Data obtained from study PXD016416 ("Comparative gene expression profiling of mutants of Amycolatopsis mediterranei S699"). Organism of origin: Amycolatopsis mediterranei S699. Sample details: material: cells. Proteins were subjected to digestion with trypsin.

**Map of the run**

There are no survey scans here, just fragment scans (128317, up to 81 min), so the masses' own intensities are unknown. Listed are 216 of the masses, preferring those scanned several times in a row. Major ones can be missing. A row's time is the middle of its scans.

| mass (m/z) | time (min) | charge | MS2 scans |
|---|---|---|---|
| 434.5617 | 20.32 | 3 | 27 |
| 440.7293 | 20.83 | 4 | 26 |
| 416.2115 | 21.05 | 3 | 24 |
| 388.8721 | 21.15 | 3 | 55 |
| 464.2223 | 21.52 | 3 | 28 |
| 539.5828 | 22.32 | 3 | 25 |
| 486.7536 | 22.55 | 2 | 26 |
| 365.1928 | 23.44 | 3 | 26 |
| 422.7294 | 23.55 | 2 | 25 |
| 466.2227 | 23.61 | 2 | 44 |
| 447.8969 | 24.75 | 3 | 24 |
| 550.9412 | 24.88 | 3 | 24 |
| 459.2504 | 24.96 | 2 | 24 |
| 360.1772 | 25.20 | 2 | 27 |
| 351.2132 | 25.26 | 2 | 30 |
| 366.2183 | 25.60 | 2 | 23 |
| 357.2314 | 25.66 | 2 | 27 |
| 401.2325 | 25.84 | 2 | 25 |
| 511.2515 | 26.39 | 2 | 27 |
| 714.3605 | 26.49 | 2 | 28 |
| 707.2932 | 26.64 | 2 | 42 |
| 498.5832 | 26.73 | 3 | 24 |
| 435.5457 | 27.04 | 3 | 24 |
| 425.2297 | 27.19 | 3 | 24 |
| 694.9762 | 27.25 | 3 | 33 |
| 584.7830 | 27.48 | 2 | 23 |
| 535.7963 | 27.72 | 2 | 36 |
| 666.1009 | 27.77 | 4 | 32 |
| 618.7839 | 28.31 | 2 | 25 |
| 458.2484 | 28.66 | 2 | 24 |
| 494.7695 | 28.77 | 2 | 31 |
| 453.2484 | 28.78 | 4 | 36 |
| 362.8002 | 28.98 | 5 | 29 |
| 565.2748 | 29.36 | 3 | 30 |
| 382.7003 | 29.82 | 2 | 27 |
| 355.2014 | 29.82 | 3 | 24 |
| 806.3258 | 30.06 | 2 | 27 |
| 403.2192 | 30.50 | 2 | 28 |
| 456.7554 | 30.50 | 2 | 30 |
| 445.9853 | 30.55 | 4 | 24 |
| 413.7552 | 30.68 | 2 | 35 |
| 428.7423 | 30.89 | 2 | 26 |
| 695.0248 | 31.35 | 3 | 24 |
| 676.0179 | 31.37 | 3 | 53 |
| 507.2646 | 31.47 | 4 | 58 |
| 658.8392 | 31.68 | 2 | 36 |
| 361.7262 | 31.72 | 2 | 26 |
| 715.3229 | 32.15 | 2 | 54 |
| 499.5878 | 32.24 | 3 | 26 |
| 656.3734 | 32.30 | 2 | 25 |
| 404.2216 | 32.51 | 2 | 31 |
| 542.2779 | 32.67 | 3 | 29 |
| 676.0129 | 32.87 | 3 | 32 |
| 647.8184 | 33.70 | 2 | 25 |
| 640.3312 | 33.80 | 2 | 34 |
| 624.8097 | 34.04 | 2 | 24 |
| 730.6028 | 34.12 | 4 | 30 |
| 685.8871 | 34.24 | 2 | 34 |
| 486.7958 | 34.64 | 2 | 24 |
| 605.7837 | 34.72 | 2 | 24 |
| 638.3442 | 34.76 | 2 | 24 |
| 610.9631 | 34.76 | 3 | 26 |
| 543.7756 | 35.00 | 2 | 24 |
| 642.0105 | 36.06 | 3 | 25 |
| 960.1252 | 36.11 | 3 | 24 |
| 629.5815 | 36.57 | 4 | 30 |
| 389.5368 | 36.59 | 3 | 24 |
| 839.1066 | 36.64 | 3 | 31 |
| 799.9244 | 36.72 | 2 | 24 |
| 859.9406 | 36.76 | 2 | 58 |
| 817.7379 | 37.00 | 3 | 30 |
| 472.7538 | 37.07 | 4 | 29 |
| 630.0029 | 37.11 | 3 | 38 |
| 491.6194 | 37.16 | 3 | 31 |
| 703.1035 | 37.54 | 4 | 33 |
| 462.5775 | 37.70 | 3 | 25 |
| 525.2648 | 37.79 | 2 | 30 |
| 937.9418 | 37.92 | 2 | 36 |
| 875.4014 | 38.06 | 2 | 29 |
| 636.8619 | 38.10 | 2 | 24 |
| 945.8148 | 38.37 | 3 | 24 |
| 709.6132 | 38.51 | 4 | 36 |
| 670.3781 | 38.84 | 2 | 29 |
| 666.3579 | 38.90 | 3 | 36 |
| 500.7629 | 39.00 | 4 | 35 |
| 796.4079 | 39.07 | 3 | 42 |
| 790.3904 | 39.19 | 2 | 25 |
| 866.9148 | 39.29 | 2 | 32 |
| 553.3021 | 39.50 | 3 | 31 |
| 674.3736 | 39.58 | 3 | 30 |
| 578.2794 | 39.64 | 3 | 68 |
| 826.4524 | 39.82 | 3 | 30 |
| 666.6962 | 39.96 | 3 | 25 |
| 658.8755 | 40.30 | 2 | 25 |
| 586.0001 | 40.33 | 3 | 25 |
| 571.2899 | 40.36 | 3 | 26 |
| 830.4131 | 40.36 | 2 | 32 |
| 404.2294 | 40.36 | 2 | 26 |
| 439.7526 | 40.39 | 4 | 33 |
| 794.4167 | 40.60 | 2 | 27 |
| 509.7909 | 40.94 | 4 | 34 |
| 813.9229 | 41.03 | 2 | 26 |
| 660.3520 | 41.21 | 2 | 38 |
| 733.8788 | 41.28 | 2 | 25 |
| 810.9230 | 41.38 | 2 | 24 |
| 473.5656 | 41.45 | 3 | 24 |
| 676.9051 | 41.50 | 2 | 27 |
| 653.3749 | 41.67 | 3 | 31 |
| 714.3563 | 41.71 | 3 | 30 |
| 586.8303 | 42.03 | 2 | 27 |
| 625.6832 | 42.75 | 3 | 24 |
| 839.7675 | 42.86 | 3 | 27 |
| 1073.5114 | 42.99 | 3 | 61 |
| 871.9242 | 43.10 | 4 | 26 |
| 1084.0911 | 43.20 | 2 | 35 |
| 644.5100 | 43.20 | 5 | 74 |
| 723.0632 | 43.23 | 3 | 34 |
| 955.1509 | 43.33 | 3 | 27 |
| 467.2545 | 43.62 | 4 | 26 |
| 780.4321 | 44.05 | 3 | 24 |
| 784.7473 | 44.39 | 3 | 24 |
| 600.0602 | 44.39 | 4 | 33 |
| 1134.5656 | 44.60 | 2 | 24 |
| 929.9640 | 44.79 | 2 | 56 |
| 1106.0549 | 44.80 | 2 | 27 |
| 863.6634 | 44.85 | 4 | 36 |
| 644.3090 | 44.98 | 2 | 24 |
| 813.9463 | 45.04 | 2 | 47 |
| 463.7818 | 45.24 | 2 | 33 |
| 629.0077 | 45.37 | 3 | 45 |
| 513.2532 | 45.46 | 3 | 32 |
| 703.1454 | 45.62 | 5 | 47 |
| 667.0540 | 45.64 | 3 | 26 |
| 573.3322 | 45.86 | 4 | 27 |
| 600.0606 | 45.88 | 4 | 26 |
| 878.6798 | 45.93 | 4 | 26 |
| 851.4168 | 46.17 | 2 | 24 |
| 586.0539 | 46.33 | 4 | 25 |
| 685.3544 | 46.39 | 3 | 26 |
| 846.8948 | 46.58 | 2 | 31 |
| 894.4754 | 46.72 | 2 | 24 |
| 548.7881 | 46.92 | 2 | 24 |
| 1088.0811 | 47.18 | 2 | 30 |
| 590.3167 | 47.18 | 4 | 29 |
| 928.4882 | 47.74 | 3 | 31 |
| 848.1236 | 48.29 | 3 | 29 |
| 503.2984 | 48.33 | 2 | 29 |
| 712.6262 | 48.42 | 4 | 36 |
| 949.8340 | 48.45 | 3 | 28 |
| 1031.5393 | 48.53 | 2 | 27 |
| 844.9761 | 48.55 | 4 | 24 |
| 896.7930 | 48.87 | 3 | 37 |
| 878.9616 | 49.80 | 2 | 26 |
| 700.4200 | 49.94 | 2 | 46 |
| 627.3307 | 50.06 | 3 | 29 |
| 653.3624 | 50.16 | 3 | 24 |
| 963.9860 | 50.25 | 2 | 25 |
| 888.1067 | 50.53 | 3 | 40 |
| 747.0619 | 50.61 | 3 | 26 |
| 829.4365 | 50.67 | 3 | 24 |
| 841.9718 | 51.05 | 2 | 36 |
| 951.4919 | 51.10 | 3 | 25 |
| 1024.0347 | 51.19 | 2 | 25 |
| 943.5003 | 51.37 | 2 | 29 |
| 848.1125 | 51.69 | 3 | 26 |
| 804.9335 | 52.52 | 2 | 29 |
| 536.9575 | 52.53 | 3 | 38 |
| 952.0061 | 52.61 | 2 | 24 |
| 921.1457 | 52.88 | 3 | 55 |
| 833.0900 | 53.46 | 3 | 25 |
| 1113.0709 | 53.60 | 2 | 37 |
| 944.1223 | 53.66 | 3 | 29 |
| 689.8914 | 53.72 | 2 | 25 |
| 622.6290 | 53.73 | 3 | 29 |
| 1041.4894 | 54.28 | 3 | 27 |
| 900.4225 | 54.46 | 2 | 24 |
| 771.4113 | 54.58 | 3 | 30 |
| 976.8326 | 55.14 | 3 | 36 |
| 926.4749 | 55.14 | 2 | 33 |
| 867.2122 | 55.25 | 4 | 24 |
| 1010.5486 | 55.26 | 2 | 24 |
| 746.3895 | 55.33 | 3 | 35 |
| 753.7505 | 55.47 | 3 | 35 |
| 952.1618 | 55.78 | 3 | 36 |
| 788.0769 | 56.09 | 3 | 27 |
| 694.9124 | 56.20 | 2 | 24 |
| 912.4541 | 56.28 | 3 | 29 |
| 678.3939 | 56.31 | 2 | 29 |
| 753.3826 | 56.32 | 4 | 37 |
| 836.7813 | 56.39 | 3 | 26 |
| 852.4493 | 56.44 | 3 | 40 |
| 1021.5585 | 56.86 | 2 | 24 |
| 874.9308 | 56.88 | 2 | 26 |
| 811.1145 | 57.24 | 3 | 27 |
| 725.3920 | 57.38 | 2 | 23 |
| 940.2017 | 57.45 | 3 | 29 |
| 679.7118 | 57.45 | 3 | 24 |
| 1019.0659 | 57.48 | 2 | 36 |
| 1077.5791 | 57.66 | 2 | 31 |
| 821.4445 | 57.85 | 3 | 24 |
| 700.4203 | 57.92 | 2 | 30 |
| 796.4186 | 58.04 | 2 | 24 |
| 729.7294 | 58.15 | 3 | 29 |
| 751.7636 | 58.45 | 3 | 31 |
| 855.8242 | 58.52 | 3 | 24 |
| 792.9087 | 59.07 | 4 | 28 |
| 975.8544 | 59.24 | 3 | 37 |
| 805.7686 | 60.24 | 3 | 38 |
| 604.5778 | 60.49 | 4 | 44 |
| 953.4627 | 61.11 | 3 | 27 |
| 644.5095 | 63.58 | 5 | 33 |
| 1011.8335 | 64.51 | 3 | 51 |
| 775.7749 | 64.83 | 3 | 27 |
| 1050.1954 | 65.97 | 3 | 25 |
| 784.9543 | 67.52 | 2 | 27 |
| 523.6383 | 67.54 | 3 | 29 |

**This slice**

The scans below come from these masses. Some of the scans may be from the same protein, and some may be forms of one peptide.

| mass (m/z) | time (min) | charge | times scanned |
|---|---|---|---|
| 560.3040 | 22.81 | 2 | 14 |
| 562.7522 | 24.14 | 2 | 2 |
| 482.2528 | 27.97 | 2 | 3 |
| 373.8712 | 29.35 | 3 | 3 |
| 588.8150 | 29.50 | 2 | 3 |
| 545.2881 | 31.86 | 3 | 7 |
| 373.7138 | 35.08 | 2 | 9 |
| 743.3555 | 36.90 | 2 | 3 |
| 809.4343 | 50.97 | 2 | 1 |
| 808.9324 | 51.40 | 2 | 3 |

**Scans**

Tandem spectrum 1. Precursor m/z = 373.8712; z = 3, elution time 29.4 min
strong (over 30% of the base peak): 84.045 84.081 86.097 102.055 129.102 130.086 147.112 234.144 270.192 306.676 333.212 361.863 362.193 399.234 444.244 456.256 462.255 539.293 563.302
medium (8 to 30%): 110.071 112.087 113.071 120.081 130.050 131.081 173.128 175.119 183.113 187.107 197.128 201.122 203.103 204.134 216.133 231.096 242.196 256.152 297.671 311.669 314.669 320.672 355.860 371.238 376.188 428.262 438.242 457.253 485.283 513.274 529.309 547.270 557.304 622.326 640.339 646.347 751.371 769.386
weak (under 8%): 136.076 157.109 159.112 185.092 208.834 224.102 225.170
Leading candidate: RLEGTTEVSK 0.99
Peak identities: 84.045 is imm. E-H2O, 84.081 is imm. K-NH3, 86.097 is imm. L/I, 102.055 is imm. E, 112.087 is imm. R-NH3, 129.102 is y1-H2O, 130.086 is y1-NH3, 147.112 is y1, 159.112 is int VS-CO, 185.092 is int TT-H2O, 187.107 is int VS, 203.103 is int TT, 216.133 is y2-H2O, 231.096 is int TE, 234.144 is y2, 242.196 is a2, 270.192 is b2, 320.672 is b6-H2O++, 333.212 is y3, 371.238 is a3, 399.234 is b3, 428.262 is a4, 438.242 is b4-H2O, 444.244 is y4-H2O, 456.256 is b4, 462.255 is y4, 529.309 is a5, 539.293 is b5-H2O, 557.304 is b5, 563.302 is y5, 640.339 is b6-H2O, 769.386 is b7-H2O

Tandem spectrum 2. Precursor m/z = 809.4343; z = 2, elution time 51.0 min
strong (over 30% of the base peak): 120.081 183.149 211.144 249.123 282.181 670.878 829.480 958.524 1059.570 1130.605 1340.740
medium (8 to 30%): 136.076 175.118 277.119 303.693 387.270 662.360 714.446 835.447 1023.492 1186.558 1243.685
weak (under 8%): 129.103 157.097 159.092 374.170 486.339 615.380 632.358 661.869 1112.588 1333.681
Leading candidate: FEPLATEDVEVLVR via the M+1 peak 0.99
Peak identities: 120.081 is imm. F, 175.118 is y1, 183.149 is int PL-CO, 211.144 is int PL, 249.123 is a2, 277.119 is b2, 282.181 is int PLA, 374.170 is b3, 387.270 is y3, 486.339 is y4, 615.380 is y5, 661.869 is y12-H2O++, 662.360 is y12-NH3++, 670.878 is y12++, 714.446 is y6, 829.480 is y7, 958.524 is y8, 1059.570 is y9, 1112.588 is y10-H2O, 1130.605 is y10, 1243.685 is y11, 1340.740 is y12

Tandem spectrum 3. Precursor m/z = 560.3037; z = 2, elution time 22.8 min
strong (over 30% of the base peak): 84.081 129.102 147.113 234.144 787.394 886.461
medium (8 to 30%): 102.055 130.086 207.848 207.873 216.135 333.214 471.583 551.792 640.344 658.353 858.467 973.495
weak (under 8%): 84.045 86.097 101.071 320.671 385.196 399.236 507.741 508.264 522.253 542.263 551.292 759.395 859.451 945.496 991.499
The same neutral mass as scan 1, in a different charge state, but 7 min earlier. Shared peaks include scan 1's b3, y1, y2 and y3.
Leading candidate: RLEGTTEVSK 0.99
Peak identities: 84.045 is imm. E-H2O, 84.081 is imm. K-NH3, 86.097 is imm. L/I, 102.055 is imm. E, 129.102 is y1-H2O, 130.086 is y1-NH3, 147.113 is y1, 216.135 is y2-H2O, 234.144 is y2, 320.671 is b6-H2O++, 333.214 is y3, 385.196 is b7-H2O++, 399.236 is b3, 551.292 is precursor-H2O++, 551.792 is precursor-NH3++, 640.344 is b6-H2O, 658.353 is b6, 759.395 is a7, 787.394 is b7, 858.467 is a8, 886.461 is b8, 945.496 is y9-H2O, 973.495 is b9

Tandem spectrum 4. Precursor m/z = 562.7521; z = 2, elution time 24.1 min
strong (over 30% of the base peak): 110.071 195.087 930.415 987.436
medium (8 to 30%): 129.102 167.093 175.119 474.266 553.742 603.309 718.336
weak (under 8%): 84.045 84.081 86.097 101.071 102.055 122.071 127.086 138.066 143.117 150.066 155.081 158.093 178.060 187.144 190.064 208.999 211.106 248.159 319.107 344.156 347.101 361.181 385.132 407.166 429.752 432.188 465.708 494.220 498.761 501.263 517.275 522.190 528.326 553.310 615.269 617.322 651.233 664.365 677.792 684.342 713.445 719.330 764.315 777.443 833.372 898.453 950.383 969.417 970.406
Leading candidate: HGPDDELGER 0.99
Peak identities: 84.045 is imm. E-H2O, 86.097 is imm. L/I, 102.055 is imm. E, 110.071 is imm. H, 127.086 is int GP-CO, 155.081 is int GP, 158.093 is y1-NH3, 167.093 is a2, 175.119 is y1, 195.087 is b2, 344.156 is y3-NH3, 361.181 is y3, 385.132 is int GPDD, 407.166 is b4, 465.708 is y8++, 474.266 is y4, 494.220 is y9++, 522.190 is b5, 553.742 is precursor-H2O++, 603.309 is y5, 651.233 is b6, 718.336 is y6, 764.315 is b7, 833.372 is y7, 930.415 is y8, 950.383 is b9, 969.417 is y9-H2O, 970.406 is y9-NH3, 987.436 is y9

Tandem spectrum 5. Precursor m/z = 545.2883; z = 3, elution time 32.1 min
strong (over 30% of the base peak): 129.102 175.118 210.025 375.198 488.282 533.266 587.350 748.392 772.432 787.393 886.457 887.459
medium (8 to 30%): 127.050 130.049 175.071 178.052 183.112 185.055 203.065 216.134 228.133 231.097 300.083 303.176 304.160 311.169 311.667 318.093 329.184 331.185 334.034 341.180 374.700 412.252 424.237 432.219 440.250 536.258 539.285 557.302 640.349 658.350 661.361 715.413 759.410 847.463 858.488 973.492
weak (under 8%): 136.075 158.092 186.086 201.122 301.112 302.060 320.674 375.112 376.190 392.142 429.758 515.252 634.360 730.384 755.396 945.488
Against scan 3, this peptide measures about 514.25 Da heavier. Recurring here: that scan's b6, b7, b8 and b9. Moved by the same mass: that scan's y1 to 661.361 (y6 here), y2 to 748.392 (y7 here), y3 to 847.463 (y8 here).
Leading candidate: RLEGTTEVSKTEAGR 0.99
Peak identities: 158.092 is y1-NH3, 175.118 is y1, 216.134 is int SK, 231.097 is int TE, 303.176 is y3, 320.674 is b6-H2O++, 331.185 is y6++, 374.700 is y7++, 424.237 is y8++, 432.219 is y4, 515.252 is y5-H2O, 533.266 is y5, 557.302 is b5, 658.350 is b6, 661.361 is y6, 748.392 is y7, 787.393 is b7, 847.463 is y8, 886.457 is b8, 973.492 is b9

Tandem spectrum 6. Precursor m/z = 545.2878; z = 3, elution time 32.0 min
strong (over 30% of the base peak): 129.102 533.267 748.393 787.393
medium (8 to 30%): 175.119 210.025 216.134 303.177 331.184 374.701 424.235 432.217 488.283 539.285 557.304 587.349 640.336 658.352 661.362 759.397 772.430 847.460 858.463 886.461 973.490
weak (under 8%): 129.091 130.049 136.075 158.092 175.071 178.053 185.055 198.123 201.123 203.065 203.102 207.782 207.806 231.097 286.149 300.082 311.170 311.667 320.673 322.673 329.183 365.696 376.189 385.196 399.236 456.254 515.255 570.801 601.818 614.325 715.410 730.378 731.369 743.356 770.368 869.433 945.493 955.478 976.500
The same precursor as scan 5 and at about the same time. The peaks in common include that scan's y4, y5, y6, y6++, y7, y7++, y8 and y8++.
Leading candidate: RLEGTTEVSKTEAGR 0.99
Peak identities: 158.092 is y1-NH3, 175.119 is y1, 198.123 is int SK-H2O, 203.102 is int TT, 216.134 is int SK, 231.097 is int TE, 286.149 is y3-NH3, 303.177 is y3, 320.673 is b6-H2O++, 322.673 is y6-NH3++, 331.184 is y6++, 365.696 is y7-H2O++, 374.701 is y7++, 385.196 is b7-H2O++, 399.236 is b3, 424.235 is y8++, 432.217 is y4, 456.254 is b4, 515.255 is y5-H2O, 533.267 is y5, 557.304 is b5, 601.818 is b11++, 640.336 is b6-H2O, 658.352 is b6, 661.362 is y6, 730.378 is b14++, 731.369 is y7-NH3, 748.393 is y7, 759.397 is a7, 770.368 is b7-NH3, 787.393 is b7, 847.460 is y8, 858.463 is a8, 869.433 is b8-NH3, 886.461 is b8, 945.493 is a9, 955.478 is b9-H2O, 973.490 is b9, 976.500 is y9

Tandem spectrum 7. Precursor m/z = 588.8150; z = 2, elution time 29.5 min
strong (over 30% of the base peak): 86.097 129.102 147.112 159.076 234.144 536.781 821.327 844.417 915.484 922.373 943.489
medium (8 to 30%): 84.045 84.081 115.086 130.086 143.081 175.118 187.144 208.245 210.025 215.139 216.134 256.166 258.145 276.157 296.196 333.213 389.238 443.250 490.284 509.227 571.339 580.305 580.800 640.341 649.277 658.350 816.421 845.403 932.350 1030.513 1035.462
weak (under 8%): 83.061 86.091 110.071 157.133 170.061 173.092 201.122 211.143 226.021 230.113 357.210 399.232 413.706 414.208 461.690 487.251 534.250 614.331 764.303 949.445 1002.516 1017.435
Compared with scan 3, this peptide measures about 57.02 Da heavier. Shared peaks include that scan's b3, b6, y1, y2 and y3. Moved by the same mass: scan 3's b7 to 844.417, b8 to 943.489, b9 to 1030.513.
Leading candidate: RLEGTTE[+57.0215]VSK 0.75
Peak identities: 84.045 is imm. E-H2O, 84.081 is imm. K-NH3, 86.097 is imm. L/I, 129.102 is y1-H2O, 130.086 is y1-NH3, 147.112 is y1, 216.134 is y2-H2O, 234.144 is y2, 333.213 is y3, 399.232 is b3, 413.706 is b7-H2O++, 414.208 is b7-H2O++ M+1, 580.305 is precursor-NH3++, 640.341 is b6-H2O, 658.350 is b6, 816.421 is a7, 844.417 is b7, 915.484 is a8, 943.489 is b8, 1002.516 is y9-H2O, 1030.513 is b9

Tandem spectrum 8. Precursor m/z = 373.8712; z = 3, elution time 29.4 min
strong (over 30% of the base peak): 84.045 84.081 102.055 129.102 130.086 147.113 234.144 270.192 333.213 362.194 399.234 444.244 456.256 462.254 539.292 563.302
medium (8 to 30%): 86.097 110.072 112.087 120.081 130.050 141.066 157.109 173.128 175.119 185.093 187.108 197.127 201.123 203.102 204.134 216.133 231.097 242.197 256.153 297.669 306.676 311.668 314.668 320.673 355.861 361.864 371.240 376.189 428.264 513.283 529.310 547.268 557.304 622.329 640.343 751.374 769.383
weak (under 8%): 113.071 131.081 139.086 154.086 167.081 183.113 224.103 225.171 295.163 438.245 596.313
Same precursor as scan 1 and at about the same time. The peaks in common include scan 1's b3, b4, b5, y1, y2, y3, y4 and y5.
Leading candidate: RLEGTTEVSK 0.99
Peak identities: 84.045 is imm. E-H2O, 84.081 is imm. K-NH3, 86.097 is imm. L/I, 102.055 is imm. E, 112.087 is imm. R-NH3, 129.102 is y1-H2O, 130.086 is y1-NH3, 147.113 is y1, 185.093 is int TT-H2O, 187.108 is int VS, 203.102 is int TT, 216.133 is y2-H2O, 231.097 is int TE, 234.144 is y2, 242.197 is a2, 270.192 is b2, 320.673 is b6-H2O++, 333.213 is y3, 371.240 is a3, 399.234 is b3, 428.264 is a4, 438.245 is b4-H2O, 444.244 is y4-H2O, 456.256 is b4, 462.254 is y4, 529.310 is a5, 539.292 is b5-H2O, 557.304 is b5, 563.302 is y5, 640.343 is b6-H2O, 769.383 is b7-H2O

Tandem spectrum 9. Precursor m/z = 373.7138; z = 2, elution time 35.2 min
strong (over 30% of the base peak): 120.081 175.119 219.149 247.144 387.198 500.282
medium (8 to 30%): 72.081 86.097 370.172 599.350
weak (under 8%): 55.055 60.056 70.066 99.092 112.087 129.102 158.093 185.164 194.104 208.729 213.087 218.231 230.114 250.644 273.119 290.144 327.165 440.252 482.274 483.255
Leading candidate: unidentified

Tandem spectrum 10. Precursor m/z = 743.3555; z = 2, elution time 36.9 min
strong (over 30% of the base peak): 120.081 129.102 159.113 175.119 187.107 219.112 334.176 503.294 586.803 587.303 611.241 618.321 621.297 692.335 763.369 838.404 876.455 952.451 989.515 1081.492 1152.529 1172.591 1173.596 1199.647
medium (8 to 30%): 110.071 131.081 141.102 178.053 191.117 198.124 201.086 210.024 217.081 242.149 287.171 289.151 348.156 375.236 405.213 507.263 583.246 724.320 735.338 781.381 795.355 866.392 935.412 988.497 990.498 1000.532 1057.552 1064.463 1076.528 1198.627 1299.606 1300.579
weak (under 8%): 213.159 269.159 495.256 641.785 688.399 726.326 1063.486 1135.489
Leading candidate: SVFAENGYDGATVR 0.99
Peak identities: 120.081 is imm. F, 159.113 is a2, 175.119 is y1, 187.107 is b2, 191.117 is int FA-CO, 201.086 is int AE, 219.112 is int FA, 334.176 is b3, 348.156 is int FAE, 375.236 is y3, 405.213 is b4, 503.294 is y5, 618.321 is y6, 641.785 is y12-NH3++, 763.369 is y7-H2O, 781.381 is y7, 838.404 is y8, 952.451 is y9, 1063.486 is y10-H2O, 1064.463 is y10-NH3, 1081.492 is y10, 1152.529 is y11, 1299.606 is y12

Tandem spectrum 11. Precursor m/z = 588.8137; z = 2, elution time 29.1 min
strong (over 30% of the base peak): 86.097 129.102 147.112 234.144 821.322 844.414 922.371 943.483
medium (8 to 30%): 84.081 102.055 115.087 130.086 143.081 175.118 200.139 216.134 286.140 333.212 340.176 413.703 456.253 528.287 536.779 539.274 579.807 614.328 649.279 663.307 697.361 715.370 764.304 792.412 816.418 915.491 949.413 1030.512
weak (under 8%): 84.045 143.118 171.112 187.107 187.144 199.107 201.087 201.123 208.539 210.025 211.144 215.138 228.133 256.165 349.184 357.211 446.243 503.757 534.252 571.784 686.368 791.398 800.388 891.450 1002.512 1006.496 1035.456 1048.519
Leading candidate: RLE[+57.0215]GTTEVSK 0.40 / [+57.0215]-RLEGTTEVSK 0.25
Peak identities, assuming the first: 84.045 is imm. E-H2O, 84.081 is imm. K-NH3, 86.097 is imm. L/I, 102.055 is imm. E, 129.102 is y1-H2O, 130.086 is y1-NH3, 147.112 is y1, 187.107 is int VS, 216.134 is y2-H2O, 234.144 is y2, 333.212 is y3, 349.184 is b6-H2O++, 413.703 is b7-H2O++, 456.253 is b3, 579.807 is precursor-H2O++, 614.328 is b5, 697.361 is b6-H2O, 715.370 is b6, 816.418 is a7, 844.414 is b7, 915.491 is a8, 943.483 is b8, 1002.512 is y9-H2O, 1030.512 is b9

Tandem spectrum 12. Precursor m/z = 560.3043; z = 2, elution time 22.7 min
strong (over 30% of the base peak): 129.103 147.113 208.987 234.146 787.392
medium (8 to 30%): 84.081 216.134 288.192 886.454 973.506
Same precursor as scan 3 and at about the same time. The peaks in common include scan 3's b7, b8, b9, y1 and y2.
Leading candidate: RLEGTTEVSK 0.90
Peak identities: 84.081 is imm. K-NH3, 129.103 is y1-H2O, 147.113 is y1, 216.134 is y2-H2O, 234.146 is y2, 787.392 is b7, 886.454 is b8, 973.506 is b9

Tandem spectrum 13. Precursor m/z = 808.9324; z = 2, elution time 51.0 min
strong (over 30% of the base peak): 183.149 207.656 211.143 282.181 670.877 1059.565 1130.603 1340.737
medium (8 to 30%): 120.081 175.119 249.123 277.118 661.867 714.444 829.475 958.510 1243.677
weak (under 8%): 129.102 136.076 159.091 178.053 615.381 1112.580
Leading candidate: FEPLATEDVEVLVR 0.99
Peak identities: 120.081 is imm. F, 175.119 is y1, 183.149 is int PL-CO, 211.143 is int PL, 249.123 is a2, 277.118 is b2, 282.181 is int PLA, 615.381 is y5, 661.867 is y12-H2O++, 670.877 is y12++, 714.444 is y6, 829.475 is y7, 958.510 is y8, 1059.565 is y9, 1130.603 is y10, 1243.677 is y11, 1340.737 is y12

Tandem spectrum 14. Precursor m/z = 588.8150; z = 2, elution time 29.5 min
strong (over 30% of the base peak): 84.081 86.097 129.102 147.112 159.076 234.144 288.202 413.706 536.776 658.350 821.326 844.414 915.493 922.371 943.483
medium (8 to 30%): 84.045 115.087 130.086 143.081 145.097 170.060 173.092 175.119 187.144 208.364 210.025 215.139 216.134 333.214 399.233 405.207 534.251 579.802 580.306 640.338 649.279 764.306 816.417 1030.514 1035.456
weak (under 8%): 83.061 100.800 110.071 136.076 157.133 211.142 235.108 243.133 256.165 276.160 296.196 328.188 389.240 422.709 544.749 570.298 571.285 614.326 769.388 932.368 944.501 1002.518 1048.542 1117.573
Relative to scan 12, this peptide measures about 57.02 Da heavier. The peaks in common include that scan's y1 and y2. Moved by the same mass: scan 12's b7 to 844.414, b8 to 943.483, b9 to 1030.514.
Leading candidate: RLEGTTE[+57.0215]VSK 0.75
Peak identities: 84.045 is imm. E-H2O, 84.081 is imm. K-NH3, 86.097 is imm. L/I, 129.102 is y1-H2O, 130.086 is y1-NH3, 147.112 is y1, 159.076 is int GT, 215.139 is int LE-CO, 216.134 is y2-H2O, 234.144 is y2, 243.133 is int LE, 333.214 is y3, 399.233 is b3, 413.706 is b7-H2O++, 422.709 is b7++, 579.802 is precursor-H2O++, 580.306 is precursor-NH3++, 640.338 is b6-H2O, 658.350 is b6, 816.417 is a7, 844.414 is b7, 915.493 is a8, 943.483 is b8, 1002.518 is a9, 1030.514 is b9

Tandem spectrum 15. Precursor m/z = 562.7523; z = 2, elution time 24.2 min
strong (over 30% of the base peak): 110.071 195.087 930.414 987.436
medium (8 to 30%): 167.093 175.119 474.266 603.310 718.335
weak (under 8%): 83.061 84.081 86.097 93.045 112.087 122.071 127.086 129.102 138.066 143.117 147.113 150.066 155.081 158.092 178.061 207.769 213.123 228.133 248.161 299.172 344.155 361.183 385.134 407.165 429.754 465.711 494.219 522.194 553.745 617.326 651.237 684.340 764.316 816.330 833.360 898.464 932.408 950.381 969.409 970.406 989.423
Same precursor as scan 4 and at about the same time. Recurring here: that scan's y4, y5, y6, y7, y8, y8++, y9 and y9++.
Leading candidate: HGPDDELGER 0.99
Peak identities: 86.097 is imm. L/I, 110.071 is imm. H, 112.087 is imm. R-NH3, 127.086 is int GP-CO, 155.081 is int GP, 158.092 is y1-NH3, 167.093 is a2, 175.119 is y1, 195.087 is b2, 344.155 is y3-NH3, 361.183 is y3, 385.134 is int GPDD, 407.165 is b4, 465.711 is y8++, 474.266 is y4, 494.219 is y9++, 522.194 is b5, 553.745 is precursor-H2O++, 603.310 is y5, 651.237 is b6, 718.335 is y6, 764.316 is b7, 816.330 is y7-NH3, 833.360 is y7, 930.414 is y8, 950.381 is b9, 970.406 is y9-NH3, 987.436 is y9

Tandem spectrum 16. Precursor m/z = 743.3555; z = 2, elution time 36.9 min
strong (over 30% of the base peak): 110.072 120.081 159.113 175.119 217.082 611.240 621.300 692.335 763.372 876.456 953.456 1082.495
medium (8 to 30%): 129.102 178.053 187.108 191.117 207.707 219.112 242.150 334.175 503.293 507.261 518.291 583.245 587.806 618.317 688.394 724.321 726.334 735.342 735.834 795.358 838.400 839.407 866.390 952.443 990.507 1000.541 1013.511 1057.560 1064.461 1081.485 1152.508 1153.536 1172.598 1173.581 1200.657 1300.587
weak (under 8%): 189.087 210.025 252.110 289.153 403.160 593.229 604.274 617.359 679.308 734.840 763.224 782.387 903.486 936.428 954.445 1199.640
Same precursor as scan 10 and at about the same time. Shared peaks include scan 10's b3, y1, y5, y6, y8, y9, y10 and y11.
Leading candidate: SVFAENGYDGATVR 0.99
Peak identities: 120.081 is imm. F, 159.113 is a2, 175.119 is y1, 187.108 is b2, 334.175 is b3, 503.293 is y5, 618.317 is y6, 734.840 is precursor-NH3++, 763.372 is y7-H2O, 838.400 is y8, 952.443 is y9, 1064.461 is y10-NH3, 1081.485 is y10, 1152.508 is y11

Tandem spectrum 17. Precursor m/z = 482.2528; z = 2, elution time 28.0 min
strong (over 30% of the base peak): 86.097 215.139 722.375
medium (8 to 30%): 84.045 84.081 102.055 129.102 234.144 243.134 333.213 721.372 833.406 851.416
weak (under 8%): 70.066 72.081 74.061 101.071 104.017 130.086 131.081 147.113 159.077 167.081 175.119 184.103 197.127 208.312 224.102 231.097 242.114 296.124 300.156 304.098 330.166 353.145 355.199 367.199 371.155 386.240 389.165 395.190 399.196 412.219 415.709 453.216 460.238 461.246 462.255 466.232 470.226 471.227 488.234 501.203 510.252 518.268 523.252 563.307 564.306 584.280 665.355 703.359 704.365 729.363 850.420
Relative to scan 1, the neutral mass is about 156.10 Da lighter. Shared peaks include that scan's y1, y2, y3, y4 and y5. Shifted by that mass: that scan's b3 to 243.134 (b2 here), b4 to 300.156 (b3 here).
Leading candidate: LEGTTEVSK 0.99
Peak identities: 72.081 is imm. V, 74.061 is imm. T, 84.045 is imm. E-H2O, 84.081 is imm. K-NH3, 86.097 is imm. L/I, 102.055 is imm. E, 129.102 is y1-H2O, 130.086 is y1-NH3, 131.081 is int GT-CO, 147.113 is y1, 159.077 is int GT, 215.139 is a2, 231.097 is int TE, 234.144 is y2, 243.134 is b2, 300.156 is b3, 330.166 is int TEV, 333.213 is y3, 389.165 is int EGTT, 462.255 is y4, 563.307 is y5, 703.359 is y7-H2O, 721.372 is y7, 850.420 is y8

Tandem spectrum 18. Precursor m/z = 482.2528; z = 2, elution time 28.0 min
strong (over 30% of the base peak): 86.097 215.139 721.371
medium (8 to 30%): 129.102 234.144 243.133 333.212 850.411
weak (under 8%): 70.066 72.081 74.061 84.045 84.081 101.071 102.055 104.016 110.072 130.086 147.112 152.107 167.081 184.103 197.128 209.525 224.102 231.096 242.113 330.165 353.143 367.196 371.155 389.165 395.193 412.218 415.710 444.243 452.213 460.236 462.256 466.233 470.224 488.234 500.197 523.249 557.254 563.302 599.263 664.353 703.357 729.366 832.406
Same precursor as scan 17 and at about the same time. Shared peaks include scan 17's b2, y1, y2, y3, y4, y5, y7 and y8.
Leading candidate: LEGTTEVSK 0.99
Peak identities: 72.081 is imm. V, 74.061 is imm. T, 84.045 is imm. E-H2O, 84.081 is imm. K-NH3, 86.097 is imm. L/I, 102.055 is imm. E, 129.102 is y1-H2O, 130.086 is y1-NH3, 147.112 is y1, 215.139 is a2, 231.096 is int TE, 234.144 is y2, 243.133 is b2, 330.165 is int TEV, 333.212 is y3, 389.165 is int EGTT, 444.243 is y4-H2O, 462.256 is y4, 563.302 is y5, 664.353 is y6, 703.357 is y7-H2O, 721.371 is y7, 832.406 is y8-H2O, 850.411 is y8

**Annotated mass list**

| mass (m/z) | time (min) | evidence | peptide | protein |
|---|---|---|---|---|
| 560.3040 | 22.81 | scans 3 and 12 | RLEGTTEVSK | rpmI |
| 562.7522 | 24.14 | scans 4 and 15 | HGPDDELGER | TetR family transcriptional regulator (A0A9R0NUI4) |
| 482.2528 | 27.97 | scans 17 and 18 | LEGTTEVSK | rpmI |
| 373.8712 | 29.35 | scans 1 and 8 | RLEGTTEVSK | rpmI |
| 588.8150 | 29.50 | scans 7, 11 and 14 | RLEGTTE[+57.0215]VSK (uncertain) | rpmI, if the peptide is right |
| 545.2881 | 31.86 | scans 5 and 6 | RLEGTTEVSKTEAGR | rpmI |
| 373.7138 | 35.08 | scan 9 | not assigned | - |
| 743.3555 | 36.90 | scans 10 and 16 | SVFAENGYDGATVR | TetR family transcriptional regulator (A0A9R0NUI4) |
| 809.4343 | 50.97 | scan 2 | FEPLATEDVEVLVR via the M+1 peak | TetR family transcriptional regulator (A0A9R0NUI4) |
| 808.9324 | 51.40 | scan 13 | FEPLATEDVEVLVR | TetR family transcriptional regulator (A0A9R0NUI4) |

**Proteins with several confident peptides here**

- Scans 1, 3, 5, 6, 8, 12, 17 and 18: 3 peptides of Large ribosomal subunit protein bL35 (rpmI, A0A9R0UBB5). These scans cover residues 43-57 of its 64 residues. Scans 7, 11 and 14 may belong here too.
- Scans 2, 4, 10, 13, 15 and 16: 3 peptides of TetR family transcriptional regulator (RAM_11660, A0A9R0NUI4). These scans cover residues 37-50, 94-103 and 180-193 of its 208 residues.